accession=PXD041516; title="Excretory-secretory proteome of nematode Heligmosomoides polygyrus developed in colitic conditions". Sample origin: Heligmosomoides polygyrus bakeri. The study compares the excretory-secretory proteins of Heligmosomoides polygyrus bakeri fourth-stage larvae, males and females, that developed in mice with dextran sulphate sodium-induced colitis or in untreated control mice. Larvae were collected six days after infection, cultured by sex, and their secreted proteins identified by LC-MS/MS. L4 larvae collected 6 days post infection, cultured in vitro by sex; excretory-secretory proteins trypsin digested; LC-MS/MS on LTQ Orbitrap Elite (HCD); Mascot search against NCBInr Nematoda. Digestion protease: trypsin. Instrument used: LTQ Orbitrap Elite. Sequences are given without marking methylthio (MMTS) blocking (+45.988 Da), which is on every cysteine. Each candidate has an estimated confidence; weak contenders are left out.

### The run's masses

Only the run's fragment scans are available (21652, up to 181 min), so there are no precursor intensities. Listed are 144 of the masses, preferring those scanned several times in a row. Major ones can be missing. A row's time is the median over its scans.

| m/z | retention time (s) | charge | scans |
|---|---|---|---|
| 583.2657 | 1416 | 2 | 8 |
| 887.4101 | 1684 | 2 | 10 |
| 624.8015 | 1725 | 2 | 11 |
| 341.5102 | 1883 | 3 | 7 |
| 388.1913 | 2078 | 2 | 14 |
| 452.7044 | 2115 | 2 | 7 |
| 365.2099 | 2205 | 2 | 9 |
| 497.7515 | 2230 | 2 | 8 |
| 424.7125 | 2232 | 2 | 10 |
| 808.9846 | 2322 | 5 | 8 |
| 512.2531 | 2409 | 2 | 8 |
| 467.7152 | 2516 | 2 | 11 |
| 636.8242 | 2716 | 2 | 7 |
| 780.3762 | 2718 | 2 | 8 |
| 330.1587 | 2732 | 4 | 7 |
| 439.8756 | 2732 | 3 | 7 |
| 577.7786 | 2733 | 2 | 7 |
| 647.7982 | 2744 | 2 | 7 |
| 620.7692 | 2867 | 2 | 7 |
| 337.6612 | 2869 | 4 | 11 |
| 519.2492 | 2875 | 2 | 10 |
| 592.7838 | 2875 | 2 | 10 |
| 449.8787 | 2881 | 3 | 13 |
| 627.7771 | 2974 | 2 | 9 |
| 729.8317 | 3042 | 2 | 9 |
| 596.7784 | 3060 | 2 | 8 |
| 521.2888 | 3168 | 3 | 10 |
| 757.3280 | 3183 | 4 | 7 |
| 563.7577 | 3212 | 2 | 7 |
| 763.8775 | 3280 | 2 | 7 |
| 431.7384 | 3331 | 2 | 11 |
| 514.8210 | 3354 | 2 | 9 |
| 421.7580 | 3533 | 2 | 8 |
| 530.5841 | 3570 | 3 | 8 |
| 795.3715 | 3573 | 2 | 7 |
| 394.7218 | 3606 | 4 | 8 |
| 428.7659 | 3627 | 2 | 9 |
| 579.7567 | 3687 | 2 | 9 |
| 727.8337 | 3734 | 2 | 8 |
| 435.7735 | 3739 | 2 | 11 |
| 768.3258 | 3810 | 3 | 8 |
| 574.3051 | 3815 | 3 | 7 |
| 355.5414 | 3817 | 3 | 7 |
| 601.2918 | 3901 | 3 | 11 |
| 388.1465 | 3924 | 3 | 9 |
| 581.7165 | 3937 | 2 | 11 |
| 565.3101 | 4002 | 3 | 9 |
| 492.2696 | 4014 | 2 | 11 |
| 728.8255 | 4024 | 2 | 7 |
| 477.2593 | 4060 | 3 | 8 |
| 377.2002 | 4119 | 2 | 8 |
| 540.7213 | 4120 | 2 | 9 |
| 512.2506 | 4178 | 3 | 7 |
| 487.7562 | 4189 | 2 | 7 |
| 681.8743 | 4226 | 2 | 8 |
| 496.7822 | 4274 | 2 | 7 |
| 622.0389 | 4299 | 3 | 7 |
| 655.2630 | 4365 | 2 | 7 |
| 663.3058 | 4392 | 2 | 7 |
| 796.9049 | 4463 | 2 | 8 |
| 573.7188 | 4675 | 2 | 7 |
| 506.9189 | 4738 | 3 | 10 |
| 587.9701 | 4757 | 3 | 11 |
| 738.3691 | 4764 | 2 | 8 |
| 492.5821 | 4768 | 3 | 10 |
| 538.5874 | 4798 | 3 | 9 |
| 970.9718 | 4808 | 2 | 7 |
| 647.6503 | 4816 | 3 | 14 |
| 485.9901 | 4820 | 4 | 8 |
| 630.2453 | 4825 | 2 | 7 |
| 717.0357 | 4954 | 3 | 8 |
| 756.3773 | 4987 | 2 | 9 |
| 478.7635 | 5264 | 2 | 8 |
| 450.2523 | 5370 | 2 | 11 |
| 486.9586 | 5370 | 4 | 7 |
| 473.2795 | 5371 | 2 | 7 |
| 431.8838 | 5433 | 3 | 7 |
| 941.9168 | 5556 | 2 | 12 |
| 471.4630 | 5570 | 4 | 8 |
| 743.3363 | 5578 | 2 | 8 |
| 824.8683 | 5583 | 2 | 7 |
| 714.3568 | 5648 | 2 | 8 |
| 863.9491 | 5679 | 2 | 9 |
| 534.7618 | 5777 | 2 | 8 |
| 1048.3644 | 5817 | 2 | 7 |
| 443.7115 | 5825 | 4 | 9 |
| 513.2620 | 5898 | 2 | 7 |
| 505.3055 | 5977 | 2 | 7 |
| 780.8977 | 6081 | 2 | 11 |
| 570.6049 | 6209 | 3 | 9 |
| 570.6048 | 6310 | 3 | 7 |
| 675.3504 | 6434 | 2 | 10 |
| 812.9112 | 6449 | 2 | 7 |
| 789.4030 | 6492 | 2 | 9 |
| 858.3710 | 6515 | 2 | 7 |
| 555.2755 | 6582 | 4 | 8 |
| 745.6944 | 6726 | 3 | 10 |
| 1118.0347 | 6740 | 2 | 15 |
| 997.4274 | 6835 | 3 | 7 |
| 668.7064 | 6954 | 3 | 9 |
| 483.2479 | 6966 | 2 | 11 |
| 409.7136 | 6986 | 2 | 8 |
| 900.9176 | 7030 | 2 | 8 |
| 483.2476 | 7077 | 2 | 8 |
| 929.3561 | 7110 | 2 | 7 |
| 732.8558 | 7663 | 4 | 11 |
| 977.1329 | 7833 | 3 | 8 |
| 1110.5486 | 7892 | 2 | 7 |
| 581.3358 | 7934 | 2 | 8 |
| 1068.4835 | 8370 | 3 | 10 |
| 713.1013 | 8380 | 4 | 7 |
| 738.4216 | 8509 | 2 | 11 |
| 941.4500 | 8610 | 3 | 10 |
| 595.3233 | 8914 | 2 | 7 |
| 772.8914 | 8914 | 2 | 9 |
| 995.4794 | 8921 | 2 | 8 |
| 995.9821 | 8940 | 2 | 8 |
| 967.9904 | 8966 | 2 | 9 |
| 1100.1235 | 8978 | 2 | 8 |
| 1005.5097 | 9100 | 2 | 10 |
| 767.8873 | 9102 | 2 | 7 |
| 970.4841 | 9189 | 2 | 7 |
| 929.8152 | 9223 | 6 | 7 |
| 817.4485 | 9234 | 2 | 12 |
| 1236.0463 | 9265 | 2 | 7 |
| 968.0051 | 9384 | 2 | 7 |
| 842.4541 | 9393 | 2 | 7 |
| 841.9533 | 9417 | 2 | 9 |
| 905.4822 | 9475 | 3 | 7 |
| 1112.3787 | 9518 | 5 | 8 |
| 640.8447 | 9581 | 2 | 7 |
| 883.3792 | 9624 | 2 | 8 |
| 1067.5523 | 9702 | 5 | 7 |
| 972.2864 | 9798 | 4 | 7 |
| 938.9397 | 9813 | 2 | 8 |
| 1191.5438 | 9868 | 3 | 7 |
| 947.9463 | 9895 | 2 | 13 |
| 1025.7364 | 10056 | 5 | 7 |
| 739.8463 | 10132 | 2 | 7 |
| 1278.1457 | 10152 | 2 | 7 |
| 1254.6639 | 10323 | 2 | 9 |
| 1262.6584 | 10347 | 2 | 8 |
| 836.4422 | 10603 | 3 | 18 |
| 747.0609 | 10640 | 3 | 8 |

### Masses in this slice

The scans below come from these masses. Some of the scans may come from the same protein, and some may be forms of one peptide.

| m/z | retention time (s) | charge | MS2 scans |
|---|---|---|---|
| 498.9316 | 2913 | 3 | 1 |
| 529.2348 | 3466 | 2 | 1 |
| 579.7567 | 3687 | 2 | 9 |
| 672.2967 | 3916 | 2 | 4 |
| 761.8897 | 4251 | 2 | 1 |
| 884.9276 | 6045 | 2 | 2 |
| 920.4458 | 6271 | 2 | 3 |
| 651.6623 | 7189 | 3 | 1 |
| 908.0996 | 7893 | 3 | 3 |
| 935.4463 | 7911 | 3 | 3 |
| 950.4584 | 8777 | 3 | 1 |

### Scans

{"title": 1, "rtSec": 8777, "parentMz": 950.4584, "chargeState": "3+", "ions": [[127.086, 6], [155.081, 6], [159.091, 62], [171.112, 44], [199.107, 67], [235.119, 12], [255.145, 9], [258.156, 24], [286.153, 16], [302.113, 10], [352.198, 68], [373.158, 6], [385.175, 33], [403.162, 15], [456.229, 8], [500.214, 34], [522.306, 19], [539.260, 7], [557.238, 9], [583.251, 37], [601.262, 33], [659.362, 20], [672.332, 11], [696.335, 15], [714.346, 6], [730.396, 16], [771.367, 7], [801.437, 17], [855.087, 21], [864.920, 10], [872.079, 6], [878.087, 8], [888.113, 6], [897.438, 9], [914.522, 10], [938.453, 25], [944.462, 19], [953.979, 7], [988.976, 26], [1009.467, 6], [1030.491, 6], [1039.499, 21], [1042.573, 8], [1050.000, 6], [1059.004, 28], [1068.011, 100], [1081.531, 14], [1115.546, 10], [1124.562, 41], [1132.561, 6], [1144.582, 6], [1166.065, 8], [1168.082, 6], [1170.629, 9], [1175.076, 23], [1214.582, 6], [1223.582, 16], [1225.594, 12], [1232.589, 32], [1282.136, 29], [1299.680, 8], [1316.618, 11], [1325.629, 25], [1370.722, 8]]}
Explained peaks:
155.081: b(2)-H2O+
159.091: Imm-W
255.145: y(2)+
352.198: y(3)+
403.162: internal WDT
522.306: y(5)+
557.238: b(5)-H2O+
659.362: y(6)+
730.396: y(7)+
801.437: y(8)+
914.522: y(9)+
944.462: p-H2O+++
1042.573: y(10)+
1081.531: y(20)++
1170.629: y(11)+
Match: TAWDTLGTT[Formyl]FNDEAQQQLAAHGLPHV (long shot); else TAWDTLGT[Formyl]TFNDEAQQQLAAHGLPHV (long shot)
Same sequence; the site is what is uncertain.

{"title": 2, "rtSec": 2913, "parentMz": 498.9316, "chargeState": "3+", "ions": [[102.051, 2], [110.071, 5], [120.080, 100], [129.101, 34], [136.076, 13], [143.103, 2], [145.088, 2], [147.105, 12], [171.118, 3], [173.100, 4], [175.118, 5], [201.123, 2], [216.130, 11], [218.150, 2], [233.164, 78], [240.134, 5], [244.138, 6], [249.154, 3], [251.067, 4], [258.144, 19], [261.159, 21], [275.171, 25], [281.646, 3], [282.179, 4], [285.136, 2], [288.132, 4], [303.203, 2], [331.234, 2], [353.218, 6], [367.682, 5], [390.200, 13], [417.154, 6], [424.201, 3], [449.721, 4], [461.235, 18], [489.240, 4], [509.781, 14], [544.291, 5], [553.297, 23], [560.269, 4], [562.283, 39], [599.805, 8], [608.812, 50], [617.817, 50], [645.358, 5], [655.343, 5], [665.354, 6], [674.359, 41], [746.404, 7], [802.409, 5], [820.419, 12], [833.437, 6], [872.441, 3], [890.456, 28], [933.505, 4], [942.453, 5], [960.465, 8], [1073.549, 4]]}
Explained peaks:
120.080: Imm-F
129.101: y(1)-H2O+
233.164: a(2)+
258.144: y(2)-NH3+
261.159: b(2)+
275.171: y(2)+
281.646: y(5)++
390.200: b(3)+
461.235: y(4)+
509.781: y(10)++
544.291: b(11)-H2O++
553.297: b(11)++
562.283: y(5)+
608.812: y(12)-H2O++
617.817: y(12)++
665.354: y(13)-H2O++
674.359: y(13)++
746.404: y(7)+
802.409: b(8)-H2O+
820.419: b(8)+
833.437: y(8)+
872.441: y(9)-H2O+
890.456: y(9)+
933.505: b(9)+
Match: FLESKGSALTADQK (near certain)

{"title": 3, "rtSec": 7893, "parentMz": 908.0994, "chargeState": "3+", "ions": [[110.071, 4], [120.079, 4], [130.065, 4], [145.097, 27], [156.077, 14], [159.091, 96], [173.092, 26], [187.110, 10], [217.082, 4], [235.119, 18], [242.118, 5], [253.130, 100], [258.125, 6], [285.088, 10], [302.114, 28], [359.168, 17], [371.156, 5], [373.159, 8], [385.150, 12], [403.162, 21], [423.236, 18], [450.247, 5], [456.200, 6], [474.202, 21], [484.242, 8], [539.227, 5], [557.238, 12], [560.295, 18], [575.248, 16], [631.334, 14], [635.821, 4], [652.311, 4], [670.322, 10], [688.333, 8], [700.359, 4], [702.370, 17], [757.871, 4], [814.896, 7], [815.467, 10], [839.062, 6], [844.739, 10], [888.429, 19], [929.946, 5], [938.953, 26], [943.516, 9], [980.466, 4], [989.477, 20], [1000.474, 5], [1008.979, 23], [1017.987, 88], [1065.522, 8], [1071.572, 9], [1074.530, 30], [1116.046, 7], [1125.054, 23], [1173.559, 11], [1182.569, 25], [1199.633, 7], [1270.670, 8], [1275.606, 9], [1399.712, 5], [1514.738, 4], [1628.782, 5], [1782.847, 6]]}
Explained peaks:
110.071: Imm-H
120.079: Imm-F
145.097: a(2)+
156.077: y(1)+
159.091: Imm-W
173.092: b(2)+
217.082: internal DT
235.119: y(2)-H2O+
253.130: y(2)+
258.125: internal AW
302.114: internal WD
385.150: internal WDT-H2O
403.162: internal WDT
423.236: y(4)+
474.202: b(4)+
557.238: b(5)-H2O+
560.295: y(5)+
575.248: b(5)+
631.334: y(6)+
670.322: b(6)-H2O+
688.333: b(6)+
700.359: y(13)++
702.370: y(7)+
757.871: y(14)++
814.896: y(15)++
888.429: y(16)++
929.946: y(17)-H2O++
938.953: y(17)++
943.516: y(9)+
980.466: y(18)-H2O++
989.477: y(18)++
1008.979: y(19)-H2O++
1017.987: y(19)++
1065.522: y(20)-H2O++
1071.572: y(10)+
1074.530: y(20)++
1116.046: y(21)-H2O++
1125.054: y(21)++
1173.559: y(22)-H2O++
1182.569: y(22)++
1199.633: y(11)+
1270.670: y(12)+
1275.606: y(23)++
1399.712: y(13)+
1514.738: y(14)+
1628.782: y(15)+
Match: TAWDTLGTTFNDEAQQQLAAHGLPH (near certain)

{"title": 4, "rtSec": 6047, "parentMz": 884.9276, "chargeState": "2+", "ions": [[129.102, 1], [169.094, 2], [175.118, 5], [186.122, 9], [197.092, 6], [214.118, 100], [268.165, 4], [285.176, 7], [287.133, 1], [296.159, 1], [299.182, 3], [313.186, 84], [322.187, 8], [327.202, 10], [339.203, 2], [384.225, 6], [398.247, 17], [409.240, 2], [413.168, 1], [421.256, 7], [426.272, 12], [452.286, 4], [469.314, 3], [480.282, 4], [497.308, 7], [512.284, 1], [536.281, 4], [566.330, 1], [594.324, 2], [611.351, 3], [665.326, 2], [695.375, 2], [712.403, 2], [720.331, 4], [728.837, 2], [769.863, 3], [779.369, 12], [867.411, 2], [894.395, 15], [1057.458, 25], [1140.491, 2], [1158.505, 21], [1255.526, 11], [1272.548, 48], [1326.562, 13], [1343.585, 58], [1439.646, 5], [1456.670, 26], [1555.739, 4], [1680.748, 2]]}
Explained peaks:
175.118: y(1)+
186.122: a(2)+
197.092: b(2)-NH3+
214.118: b(2)+
287.133: internal ANT
296.159: b(3)-NH3+
313.186: b(3)+
322.187: y(2)+
327.202: internal NVL
409.240: b(4)-NH3+
421.256: y(3)+
426.272: b(4)+
469.314: a(5)+
480.282: b(5)-NH3+
497.308: b(5)+
536.281: y(4)+
594.324: b(6)-NH3+
611.351: b(6)+
665.326: y(5)+
695.375: b(7)-NH3+
712.403: b(7)+
720.331: y(12)-NH3++
728.837: y(12)++
769.863: y(13)-NH3++
779.369: y(6)+
894.395: y(7)+
1057.458: y(8)+
1140.491: y(9)-H2O+
1158.505: y(9)+
1255.526: y(10)-NH3+
1272.548: y(10)+
1326.562: y(11)-NH3+
1343.585: y(11)+
1439.646: y(12)-NH3+
1456.670: y(12)+
1555.739: y(13)+
Match: VNVLANTYDNEDVFR (near certain)

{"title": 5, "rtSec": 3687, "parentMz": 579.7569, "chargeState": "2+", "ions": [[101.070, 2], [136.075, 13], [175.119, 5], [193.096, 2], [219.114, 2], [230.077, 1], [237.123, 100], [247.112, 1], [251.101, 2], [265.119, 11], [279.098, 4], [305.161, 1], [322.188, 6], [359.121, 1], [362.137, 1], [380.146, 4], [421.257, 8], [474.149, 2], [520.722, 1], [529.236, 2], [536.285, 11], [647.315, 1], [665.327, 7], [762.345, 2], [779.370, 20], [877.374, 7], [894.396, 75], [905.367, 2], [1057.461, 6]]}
Against scan 4, the neutral mass is about 610.34 Da lighter. Recurring here: scan 4's y(1)+, y(2)+, y(3)+, y(4)+, y(5)+, y(6)+, y(7)+ and y(8)+.
Explained peaks:
136.075: Imm-Y
175.119: y(1)+
230.077: internal DN
237.123: a(2)+
251.101: internal YD-CO
265.119: b(2)+
279.098: internal YD
305.161: y(2)-NH3+
322.188: y(2)+
359.121: internal DNE
362.137: b(3)-H2O+
380.146: b(3)+
421.257: y(3)+
474.149: internal DNED
520.722: y(8)-NH3++
529.236: y(8)++
536.285: y(4)+
647.315: y(5)-H2O+
665.327: y(5)+
762.345: y(6)-NH3+
779.370: y(6)+
877.374: y(7)-NH3+
894.396: y(7)+
1057.461: y(8)+
Match: TYDNEDVFR (near certain)

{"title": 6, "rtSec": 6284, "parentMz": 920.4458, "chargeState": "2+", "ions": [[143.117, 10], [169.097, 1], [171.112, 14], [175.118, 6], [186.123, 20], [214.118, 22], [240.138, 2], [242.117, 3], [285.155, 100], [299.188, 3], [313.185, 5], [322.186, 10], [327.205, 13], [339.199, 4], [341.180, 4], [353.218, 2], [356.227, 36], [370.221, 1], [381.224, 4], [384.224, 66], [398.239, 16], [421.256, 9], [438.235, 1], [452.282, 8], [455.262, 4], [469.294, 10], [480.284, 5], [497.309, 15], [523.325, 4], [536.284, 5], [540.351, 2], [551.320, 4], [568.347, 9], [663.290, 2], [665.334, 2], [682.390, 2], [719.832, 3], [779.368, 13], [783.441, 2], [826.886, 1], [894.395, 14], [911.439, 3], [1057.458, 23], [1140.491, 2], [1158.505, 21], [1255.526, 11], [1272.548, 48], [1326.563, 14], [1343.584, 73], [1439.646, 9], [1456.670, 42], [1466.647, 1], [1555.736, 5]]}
Relative to scan 4, the neutral mass is about 71.04 Da heavier. Recurring here: scan 4's y(6)+, y(7)+, y(8)+, y(9)+, y(10)+, y(11)+, y(12)+ and y(13)+. Moved by the same mass: that scan's b(2)+ to 285.155 (b(3)+ here), b(3)+ to 384.224 (b(4)+ here), b(4)+ to 497.309 (b(5)+ here), b(5)+ to 568.347 (b(6)+ here), b(6)+ to 682.390 (b(7)+ here).
Explained peaks:
143.117: a(2)+
171.112: b(2)+
175.118: y(1)+
186.123: internal VN-CO
214.118: internal VN
285.155: b(3)+
313.185: internal VNV
322.186: y(2)+
327.205: internal NVL
356.227: a(4)+
384.224: b(4)+
398.239: internal NVLA
421.256: y(3)+
480.284: b(5)-NH3+
497.309: b(5)+
536.284: y(4)+
540.351: a(6)+
551.320: b(6)-NH3+
568.347: b(6)+
663.290: y(11)-H2O++
682.390: b(7)+
719.832: y(12)-H2O++
779.368: y(6)+
783.441: b(8)+
826.886: y(14)-NH3++
894.395: y(7)+
911.439: p-H2O++
1057.458: y(8)+
1140.491: y(9)-H2O+
1158.505: y(9)+
1255.526: y(10)-NH3+
1272.548: y(10)+
1326.563: y(11)-NH3+
1343.584: y(11)+
1439.646: y(12)-NH3+
1456.670: y(12)+
1555.736: y(13)+
Match: AVNVLANTYDNEDVFR (near certain)

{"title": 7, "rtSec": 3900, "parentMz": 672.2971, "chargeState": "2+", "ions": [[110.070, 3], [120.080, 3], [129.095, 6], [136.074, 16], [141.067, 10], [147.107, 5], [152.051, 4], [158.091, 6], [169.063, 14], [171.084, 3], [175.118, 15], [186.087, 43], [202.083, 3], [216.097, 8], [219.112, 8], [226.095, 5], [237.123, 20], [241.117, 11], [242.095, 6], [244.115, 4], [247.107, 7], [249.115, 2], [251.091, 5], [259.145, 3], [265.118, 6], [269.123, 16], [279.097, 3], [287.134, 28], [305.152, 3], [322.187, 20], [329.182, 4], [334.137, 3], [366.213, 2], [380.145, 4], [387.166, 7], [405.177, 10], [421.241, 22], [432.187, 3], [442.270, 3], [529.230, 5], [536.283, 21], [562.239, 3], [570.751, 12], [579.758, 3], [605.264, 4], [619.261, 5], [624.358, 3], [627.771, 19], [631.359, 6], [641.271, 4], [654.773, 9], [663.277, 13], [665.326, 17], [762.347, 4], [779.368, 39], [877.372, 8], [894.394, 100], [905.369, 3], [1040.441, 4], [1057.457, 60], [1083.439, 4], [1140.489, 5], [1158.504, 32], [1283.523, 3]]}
Relative to scan 5, the neutral mass is about 185.08 Da heavier. Recurring here: scan 5's y(1)+, y(2)+, y(4)+, y(5)+, y(6)+, y(7)+, y(8)+ and y(8)++.
Explained peaks:
120.080: Imm-F
136.074: Imm-Y
158.091: a(2)+
169.063: b(2)-NH3+
175.118: y(1)+
186.087: b(2)+
216.097: internal NT
237.123: internal TY-CO
247.107: internal TY-H2O
265.118: internal TY
269.123: b(3)-H2O+
279.097: internal YD
287.134: b(3)+
322.187: y(2)+
380.145: internal TYD
432.187: b(4)-H2O+
529.230: y(8)++
536.283: y(4)+
570.751: y(9)-H2O++
579.758: y(9)++
627.771: y(10)-H2O++
665.326: y(5)+
762.347: y(6)-NH3+
779.368: y(6)+
877.372: y(7)-NH3+
894.394: y(7)+
1057.457: y(8)+
1140.489: y(9)-H2O+
1158.504: y(9)+
Match: ANTYDNEDVFR (near certain)

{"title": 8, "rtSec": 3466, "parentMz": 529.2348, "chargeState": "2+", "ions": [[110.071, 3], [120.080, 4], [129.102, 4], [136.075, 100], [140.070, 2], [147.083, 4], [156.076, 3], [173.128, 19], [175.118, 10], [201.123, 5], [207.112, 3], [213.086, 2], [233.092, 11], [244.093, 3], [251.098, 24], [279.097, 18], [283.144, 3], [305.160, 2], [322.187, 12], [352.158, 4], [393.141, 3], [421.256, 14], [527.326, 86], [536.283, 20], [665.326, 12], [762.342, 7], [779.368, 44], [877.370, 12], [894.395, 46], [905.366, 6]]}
Compared with scan 5, the neutral mass is about 101.04 Da lighter. Recurring here: that scan's y(1)+, y(2)+, y(3)+, y(4)+, y(5)+, y(6)+ and y(7)+. Moved by the same mass: that scan's b(3)+ to 279.097 (b(2)+ here).
Explained peaks:
120.080: Imm-F
136.075: Imm-Y
175.118: y(1)+
244.093: internal NE
279.097: b(2)+
305.160: y(2)-NH3+
322.187: y(2)+
393.141: b(3)+
421.256: y(3)+
536.283: y(4)+
665.326: y(5)+
762.342: y(6)-NH3+
779.368: y(6)+
877.370: y(7)-NH3+
894.395: y(7)+
Match: YDNEDVFR (near certain)

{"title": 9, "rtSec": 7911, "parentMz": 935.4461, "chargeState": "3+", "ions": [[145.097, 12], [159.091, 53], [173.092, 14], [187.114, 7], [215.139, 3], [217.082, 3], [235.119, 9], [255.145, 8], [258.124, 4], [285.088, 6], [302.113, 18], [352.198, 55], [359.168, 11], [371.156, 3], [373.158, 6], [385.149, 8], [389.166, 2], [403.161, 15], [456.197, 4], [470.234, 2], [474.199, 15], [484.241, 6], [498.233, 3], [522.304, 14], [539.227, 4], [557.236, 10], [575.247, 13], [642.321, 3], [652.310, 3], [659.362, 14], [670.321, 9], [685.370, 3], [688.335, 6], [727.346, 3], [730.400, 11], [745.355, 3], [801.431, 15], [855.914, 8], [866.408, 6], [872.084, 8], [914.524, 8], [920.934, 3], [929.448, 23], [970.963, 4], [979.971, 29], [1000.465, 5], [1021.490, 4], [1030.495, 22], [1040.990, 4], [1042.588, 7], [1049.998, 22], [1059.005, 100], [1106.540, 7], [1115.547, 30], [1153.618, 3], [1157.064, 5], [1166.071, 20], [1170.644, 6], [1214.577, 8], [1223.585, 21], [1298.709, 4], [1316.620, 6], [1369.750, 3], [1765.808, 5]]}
Compared with scan 3, the neutral mass is about 82.04 Da heavier. The peaks in common include that scan's b(2)+, b(4)+, b(5)+ and b(6)+. Moved by the same mass, divided by the ion's charge: that scan's y(15)++ to 855.914 (y(16)++ here), y(16)++ to 929.448 (y(17)++ here), y(17)++ to 979.971 (y(18)++ here), y(18)++ to 1030.495 (y(19)++ here), y(19)++ to 1059.005 (y(20)++ here).
Explained peaks:
145.097: a(2)+
159.091: Imm-W
173.092: b(2)+
215.139: internal TL
217.082: internal DT
235.119: internal PH
255.145: y(2)+
258.124: internal AW
302.113: internal WD
352.198: y(3)+
359.168: b(3)+
385.149: internal WDT-H2O
403.161: internal WDT
474.199: b(4)+
522.304: y(5)+
557.236: b(5)-H2O+
575.247: b(5)+
659.362: y(6)+
670.321: b(6)-H2O+
685.370: y(13)++
688.335: b(6)+
727.346: b(7)-H2O+
730.400: y(7)+
745.355: b(7)+
801.431: y(8)+
855.914: y(16)++
914.524: y(9)+
920.934: y(17)-NH3++
929.448: y(17)++
970.963: y(18)-H2O++
979.971: y(18)++
1021.490: y(19)-H2O++
1030.495: y(19)++
1042.588: y(10)+
1049.998: y(20)-H2O++
1059.005: y(20)++
1106.540: y(21)-H2O++
1115.547: y(21)++
1153.618: y(11)-NH3+
1157.064: y(22)-H2O++
1166.071: y(22)++
1170.644: y(11)+
1214.577: y(23)-H2O++
1223.585: y(23)++
1316.620: y(24)++
Match: TAWDTLGTTFN[Ammonia-loss]DEAQQQLAAHGLPHV (likely)

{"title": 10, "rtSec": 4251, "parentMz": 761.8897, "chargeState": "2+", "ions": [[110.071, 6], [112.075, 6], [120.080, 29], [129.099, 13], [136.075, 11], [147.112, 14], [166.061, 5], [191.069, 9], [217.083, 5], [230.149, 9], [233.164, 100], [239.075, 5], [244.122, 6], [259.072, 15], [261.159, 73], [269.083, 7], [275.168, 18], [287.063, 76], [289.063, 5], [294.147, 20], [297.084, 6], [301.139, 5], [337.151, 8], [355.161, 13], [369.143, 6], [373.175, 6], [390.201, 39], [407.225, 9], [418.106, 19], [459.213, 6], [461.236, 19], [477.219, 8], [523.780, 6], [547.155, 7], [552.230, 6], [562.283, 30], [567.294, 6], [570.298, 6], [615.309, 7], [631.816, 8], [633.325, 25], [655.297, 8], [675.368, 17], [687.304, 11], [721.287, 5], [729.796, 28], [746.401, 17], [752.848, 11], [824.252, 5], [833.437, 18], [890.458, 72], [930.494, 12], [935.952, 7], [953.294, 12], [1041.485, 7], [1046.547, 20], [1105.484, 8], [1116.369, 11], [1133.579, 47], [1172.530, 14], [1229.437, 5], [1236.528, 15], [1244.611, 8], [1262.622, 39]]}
Relative to scan 2, the neutral mass is about 27.99 Da heavier. Recurring here: scan 2's b(2)+, b(3)+, y(2)+, y(4)+, y(5)+, y(7)+, y(8)+ and y(9)+. Moved by the same mass, divided by the ion's charge: that scan's b(11)++ to 567.294, y(10)++ to 523.780, y(12)++ to 631.816.
Explained peaks:
120.080: Imm-F
147.112: y(1)+
217.083: internal ES
233.164: a(2)+
261.159: b(2)+
275.168: y(2)+
373.175: y(3)-NH3+
390.201: b(3)+
461.236: y(4)+
523.780: y(10)++
562.283: y(5)+
567.294: b(11)++
615.309: b(5)-H2O+
631.816: y(12)++
633.325: b(5)+
675.368: y(6)+
746.401: y(7)+
833.437: y(8)+
890.458: y(9)+
1046.547: y(10)+
1133.579: b(11)+
1244.611: y(12)-H2O+
1262.622: y(12)+
Match: FLESK[Formyl]GSALTADQK (very likely)

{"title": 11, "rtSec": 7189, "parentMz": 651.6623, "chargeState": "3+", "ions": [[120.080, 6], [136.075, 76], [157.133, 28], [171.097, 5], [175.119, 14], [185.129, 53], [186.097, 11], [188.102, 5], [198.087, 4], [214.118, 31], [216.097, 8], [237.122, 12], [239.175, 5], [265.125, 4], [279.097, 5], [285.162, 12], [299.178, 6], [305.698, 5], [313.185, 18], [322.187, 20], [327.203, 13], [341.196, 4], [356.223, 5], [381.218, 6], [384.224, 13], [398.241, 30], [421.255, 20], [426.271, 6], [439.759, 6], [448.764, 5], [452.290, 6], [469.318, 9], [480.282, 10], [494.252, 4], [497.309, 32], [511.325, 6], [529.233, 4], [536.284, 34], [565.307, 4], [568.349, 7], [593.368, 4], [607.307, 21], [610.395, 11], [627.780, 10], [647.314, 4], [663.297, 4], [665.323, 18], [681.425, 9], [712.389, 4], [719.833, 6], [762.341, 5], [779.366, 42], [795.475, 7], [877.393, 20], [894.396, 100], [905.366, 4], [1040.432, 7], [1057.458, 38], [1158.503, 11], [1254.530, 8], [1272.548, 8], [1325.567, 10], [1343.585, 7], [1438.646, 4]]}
Compared with scan 6, this peptide measures about 113.09 Da heavier. The peaks in common include that scan's y(3)+, y(4)+, y(6)+, y(7)+, y(8)+, y(9)+, y(10)+ and y(11)+. Shifted by that mass: scan 6's b(3)+ to 398.241 (b(4)+ here), b(4)+ to 497.309 (b(5)+ here), b(5)+ to 610.395 (b(6)+ here), b(6)+ to 681.425 (b(7)+ here), b(7)+ to 795.475 (b(8)+ here).
Explained peaks:
120.080: Imm-F
136.075: Imm-Y
157.133: a(2)+
175.119: y(1)+
185.129: b(2)+
188.102: internal NT-CO
198.087: internal NT-H2O
214.118: internal VN
216.097: internal NT
279.097: internal YD
313.185: internal VNV
322.187: y(2)+
327.203: internal NVL
381.218: b(4)-NH3+
384.224: internal AVNV
398.241: b(4)+
421.255: y(3)+
426.271: internal VNVL
480.282: b(5)-NH3+
497.309: b(5)+
529.233: y(8)++
536.284: y(4)+
593.368: b(6)-NH3+
610.395: b(6)+
627.780: y(10)-H2O++
647.314: y(5)-H2O+
663.297: y(11)-H2O++
665.323: y(5)+
681.425: b(7)+
719.833: y(12)-H2O++
762.341: y(6)-NH3+
779.366: y(6)+
795.475: b(8)+
894.396: y(7)+
1040.432: y(8)-NH3+
1057.458: y(8)+
1158.503: y(9)+
1254.530: y(10)-H2O+
1272.548: y(10)+
1325.567: y(11)-H2O+
1343.585: y(11)+
1438.646: y(12)-H2O+
Match: LAVNVLANTYDNEDVFR (near certain)

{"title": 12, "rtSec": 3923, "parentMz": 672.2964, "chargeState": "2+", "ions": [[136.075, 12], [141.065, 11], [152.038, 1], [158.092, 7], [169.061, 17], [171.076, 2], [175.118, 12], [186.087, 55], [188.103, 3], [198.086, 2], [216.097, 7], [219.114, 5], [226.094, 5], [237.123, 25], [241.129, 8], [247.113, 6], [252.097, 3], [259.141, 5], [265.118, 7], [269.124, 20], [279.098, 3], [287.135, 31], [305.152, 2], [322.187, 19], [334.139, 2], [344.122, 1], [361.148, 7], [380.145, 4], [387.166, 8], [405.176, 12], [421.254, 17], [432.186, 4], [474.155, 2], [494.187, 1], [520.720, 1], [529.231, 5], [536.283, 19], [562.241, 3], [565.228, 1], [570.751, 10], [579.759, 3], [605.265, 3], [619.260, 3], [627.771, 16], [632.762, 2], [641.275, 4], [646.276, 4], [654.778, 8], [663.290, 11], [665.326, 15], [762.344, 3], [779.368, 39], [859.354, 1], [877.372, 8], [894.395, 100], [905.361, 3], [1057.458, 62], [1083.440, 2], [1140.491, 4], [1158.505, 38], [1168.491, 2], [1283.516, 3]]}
The same precursor as scan 7 and at about the same time. Recurring here: scan 7's y(4)+, y(5)+, y(6)+, y(7)+, y(8)+, y(8)++, y(9)+ and y(9)++.
Explained peaks:
136.075: Imm-Y
158.092: a(2)+
169.061: b(2)-NH3+
175.118: y(1)+
186.087: b(2)+
188.103: internal NT-CO
198.086: internal NT-H2O
216.097: internal NT
237.123: internal TY-CO
259.141: a(3)+
265.118: internal TY
269.124: b(3)-H2O+
279.098: internal YD
287.135: b(3)+
322.187: y(2)+
380.145: internal TYD
421.254: y(3)+
432.186: b(4)-H2O+
494.187: internal NTYD
520.720: y(8)-NH3++
529.231: y(8)++
536.283: y(4)+
565.228: b(5)+
570.751: y(9)-H2O++
579.759: y(9)++
627.771: y(10)-H2O++
663.290: p-H2O++
665.326: y(5)+
762.344: y(6)-NH3+
779.368: y(6)+
877.372: y(7)-NH3+
894.395: y(7)+
1057.458: y(8)+
1140.491: y(9)-H2O+
1158.505: y(9)+
Match: ANTYDNEDVFR (near certain)

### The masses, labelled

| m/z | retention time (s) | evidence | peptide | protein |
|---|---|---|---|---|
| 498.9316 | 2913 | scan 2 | FLESKGSALTADQK | GLOBIN domain-containing protein (A0A183FC19) |
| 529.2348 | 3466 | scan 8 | YDNEDVFR | GLOBIN domain-containing protein (A0A183FC19) |
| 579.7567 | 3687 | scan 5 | TYDNEDVFR | GLOBIN domain-containing protein (A0A183FC19) |
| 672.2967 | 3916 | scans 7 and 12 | ANTYDNEDVFR | GLOBIN domain-containing protein (A0A183FC19) |
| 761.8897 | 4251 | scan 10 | FLESK[Formyl]GSALTADQK | GLOBIN domain-containing protein (A0A183FC19) |
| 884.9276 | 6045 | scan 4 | VNVLANTYDNEDVFR | GLOBIN domain-containing protein (A0A183FC19) |
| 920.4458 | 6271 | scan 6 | AVNVLANTYDNEDVFR | GLOBIN domain-containing protein (A0A183FC19) |
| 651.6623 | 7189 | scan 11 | LAVNVLANTYDNEDVFR | GLOBIN domain-containing protein (A0A183FC19) |
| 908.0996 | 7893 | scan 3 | TAWDTLGTTFNDEAQQQLAAHGLPH | GLOBIN domain-containing protein (A0A183FC19) |
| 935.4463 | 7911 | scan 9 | TAWDTLGTTFN[Ammonia-loss]DEAQQQLAAHGLPHV (uncertain) | GLOBIN domain-containing protein (A0A183FC19), if the peptide is right |
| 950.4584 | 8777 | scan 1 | TAWDTLGTT[Formyl]FNDEAQQQLAAHGLPHV (only a guess) | GLOBIN domain-containing protein (A0A183FC19), if the peptide is right |

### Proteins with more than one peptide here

- Scans 2, 3, 4, 5, 6, 7, 8, 10, 11 and 12: 8 peptides of GLOBIN domain-containing protein (HPBE_LOCUS3712, A0A183FC19). These scans cover residues 73-89 and 119-157 of its 158 residues. Scans 1 and 9 may belong here too.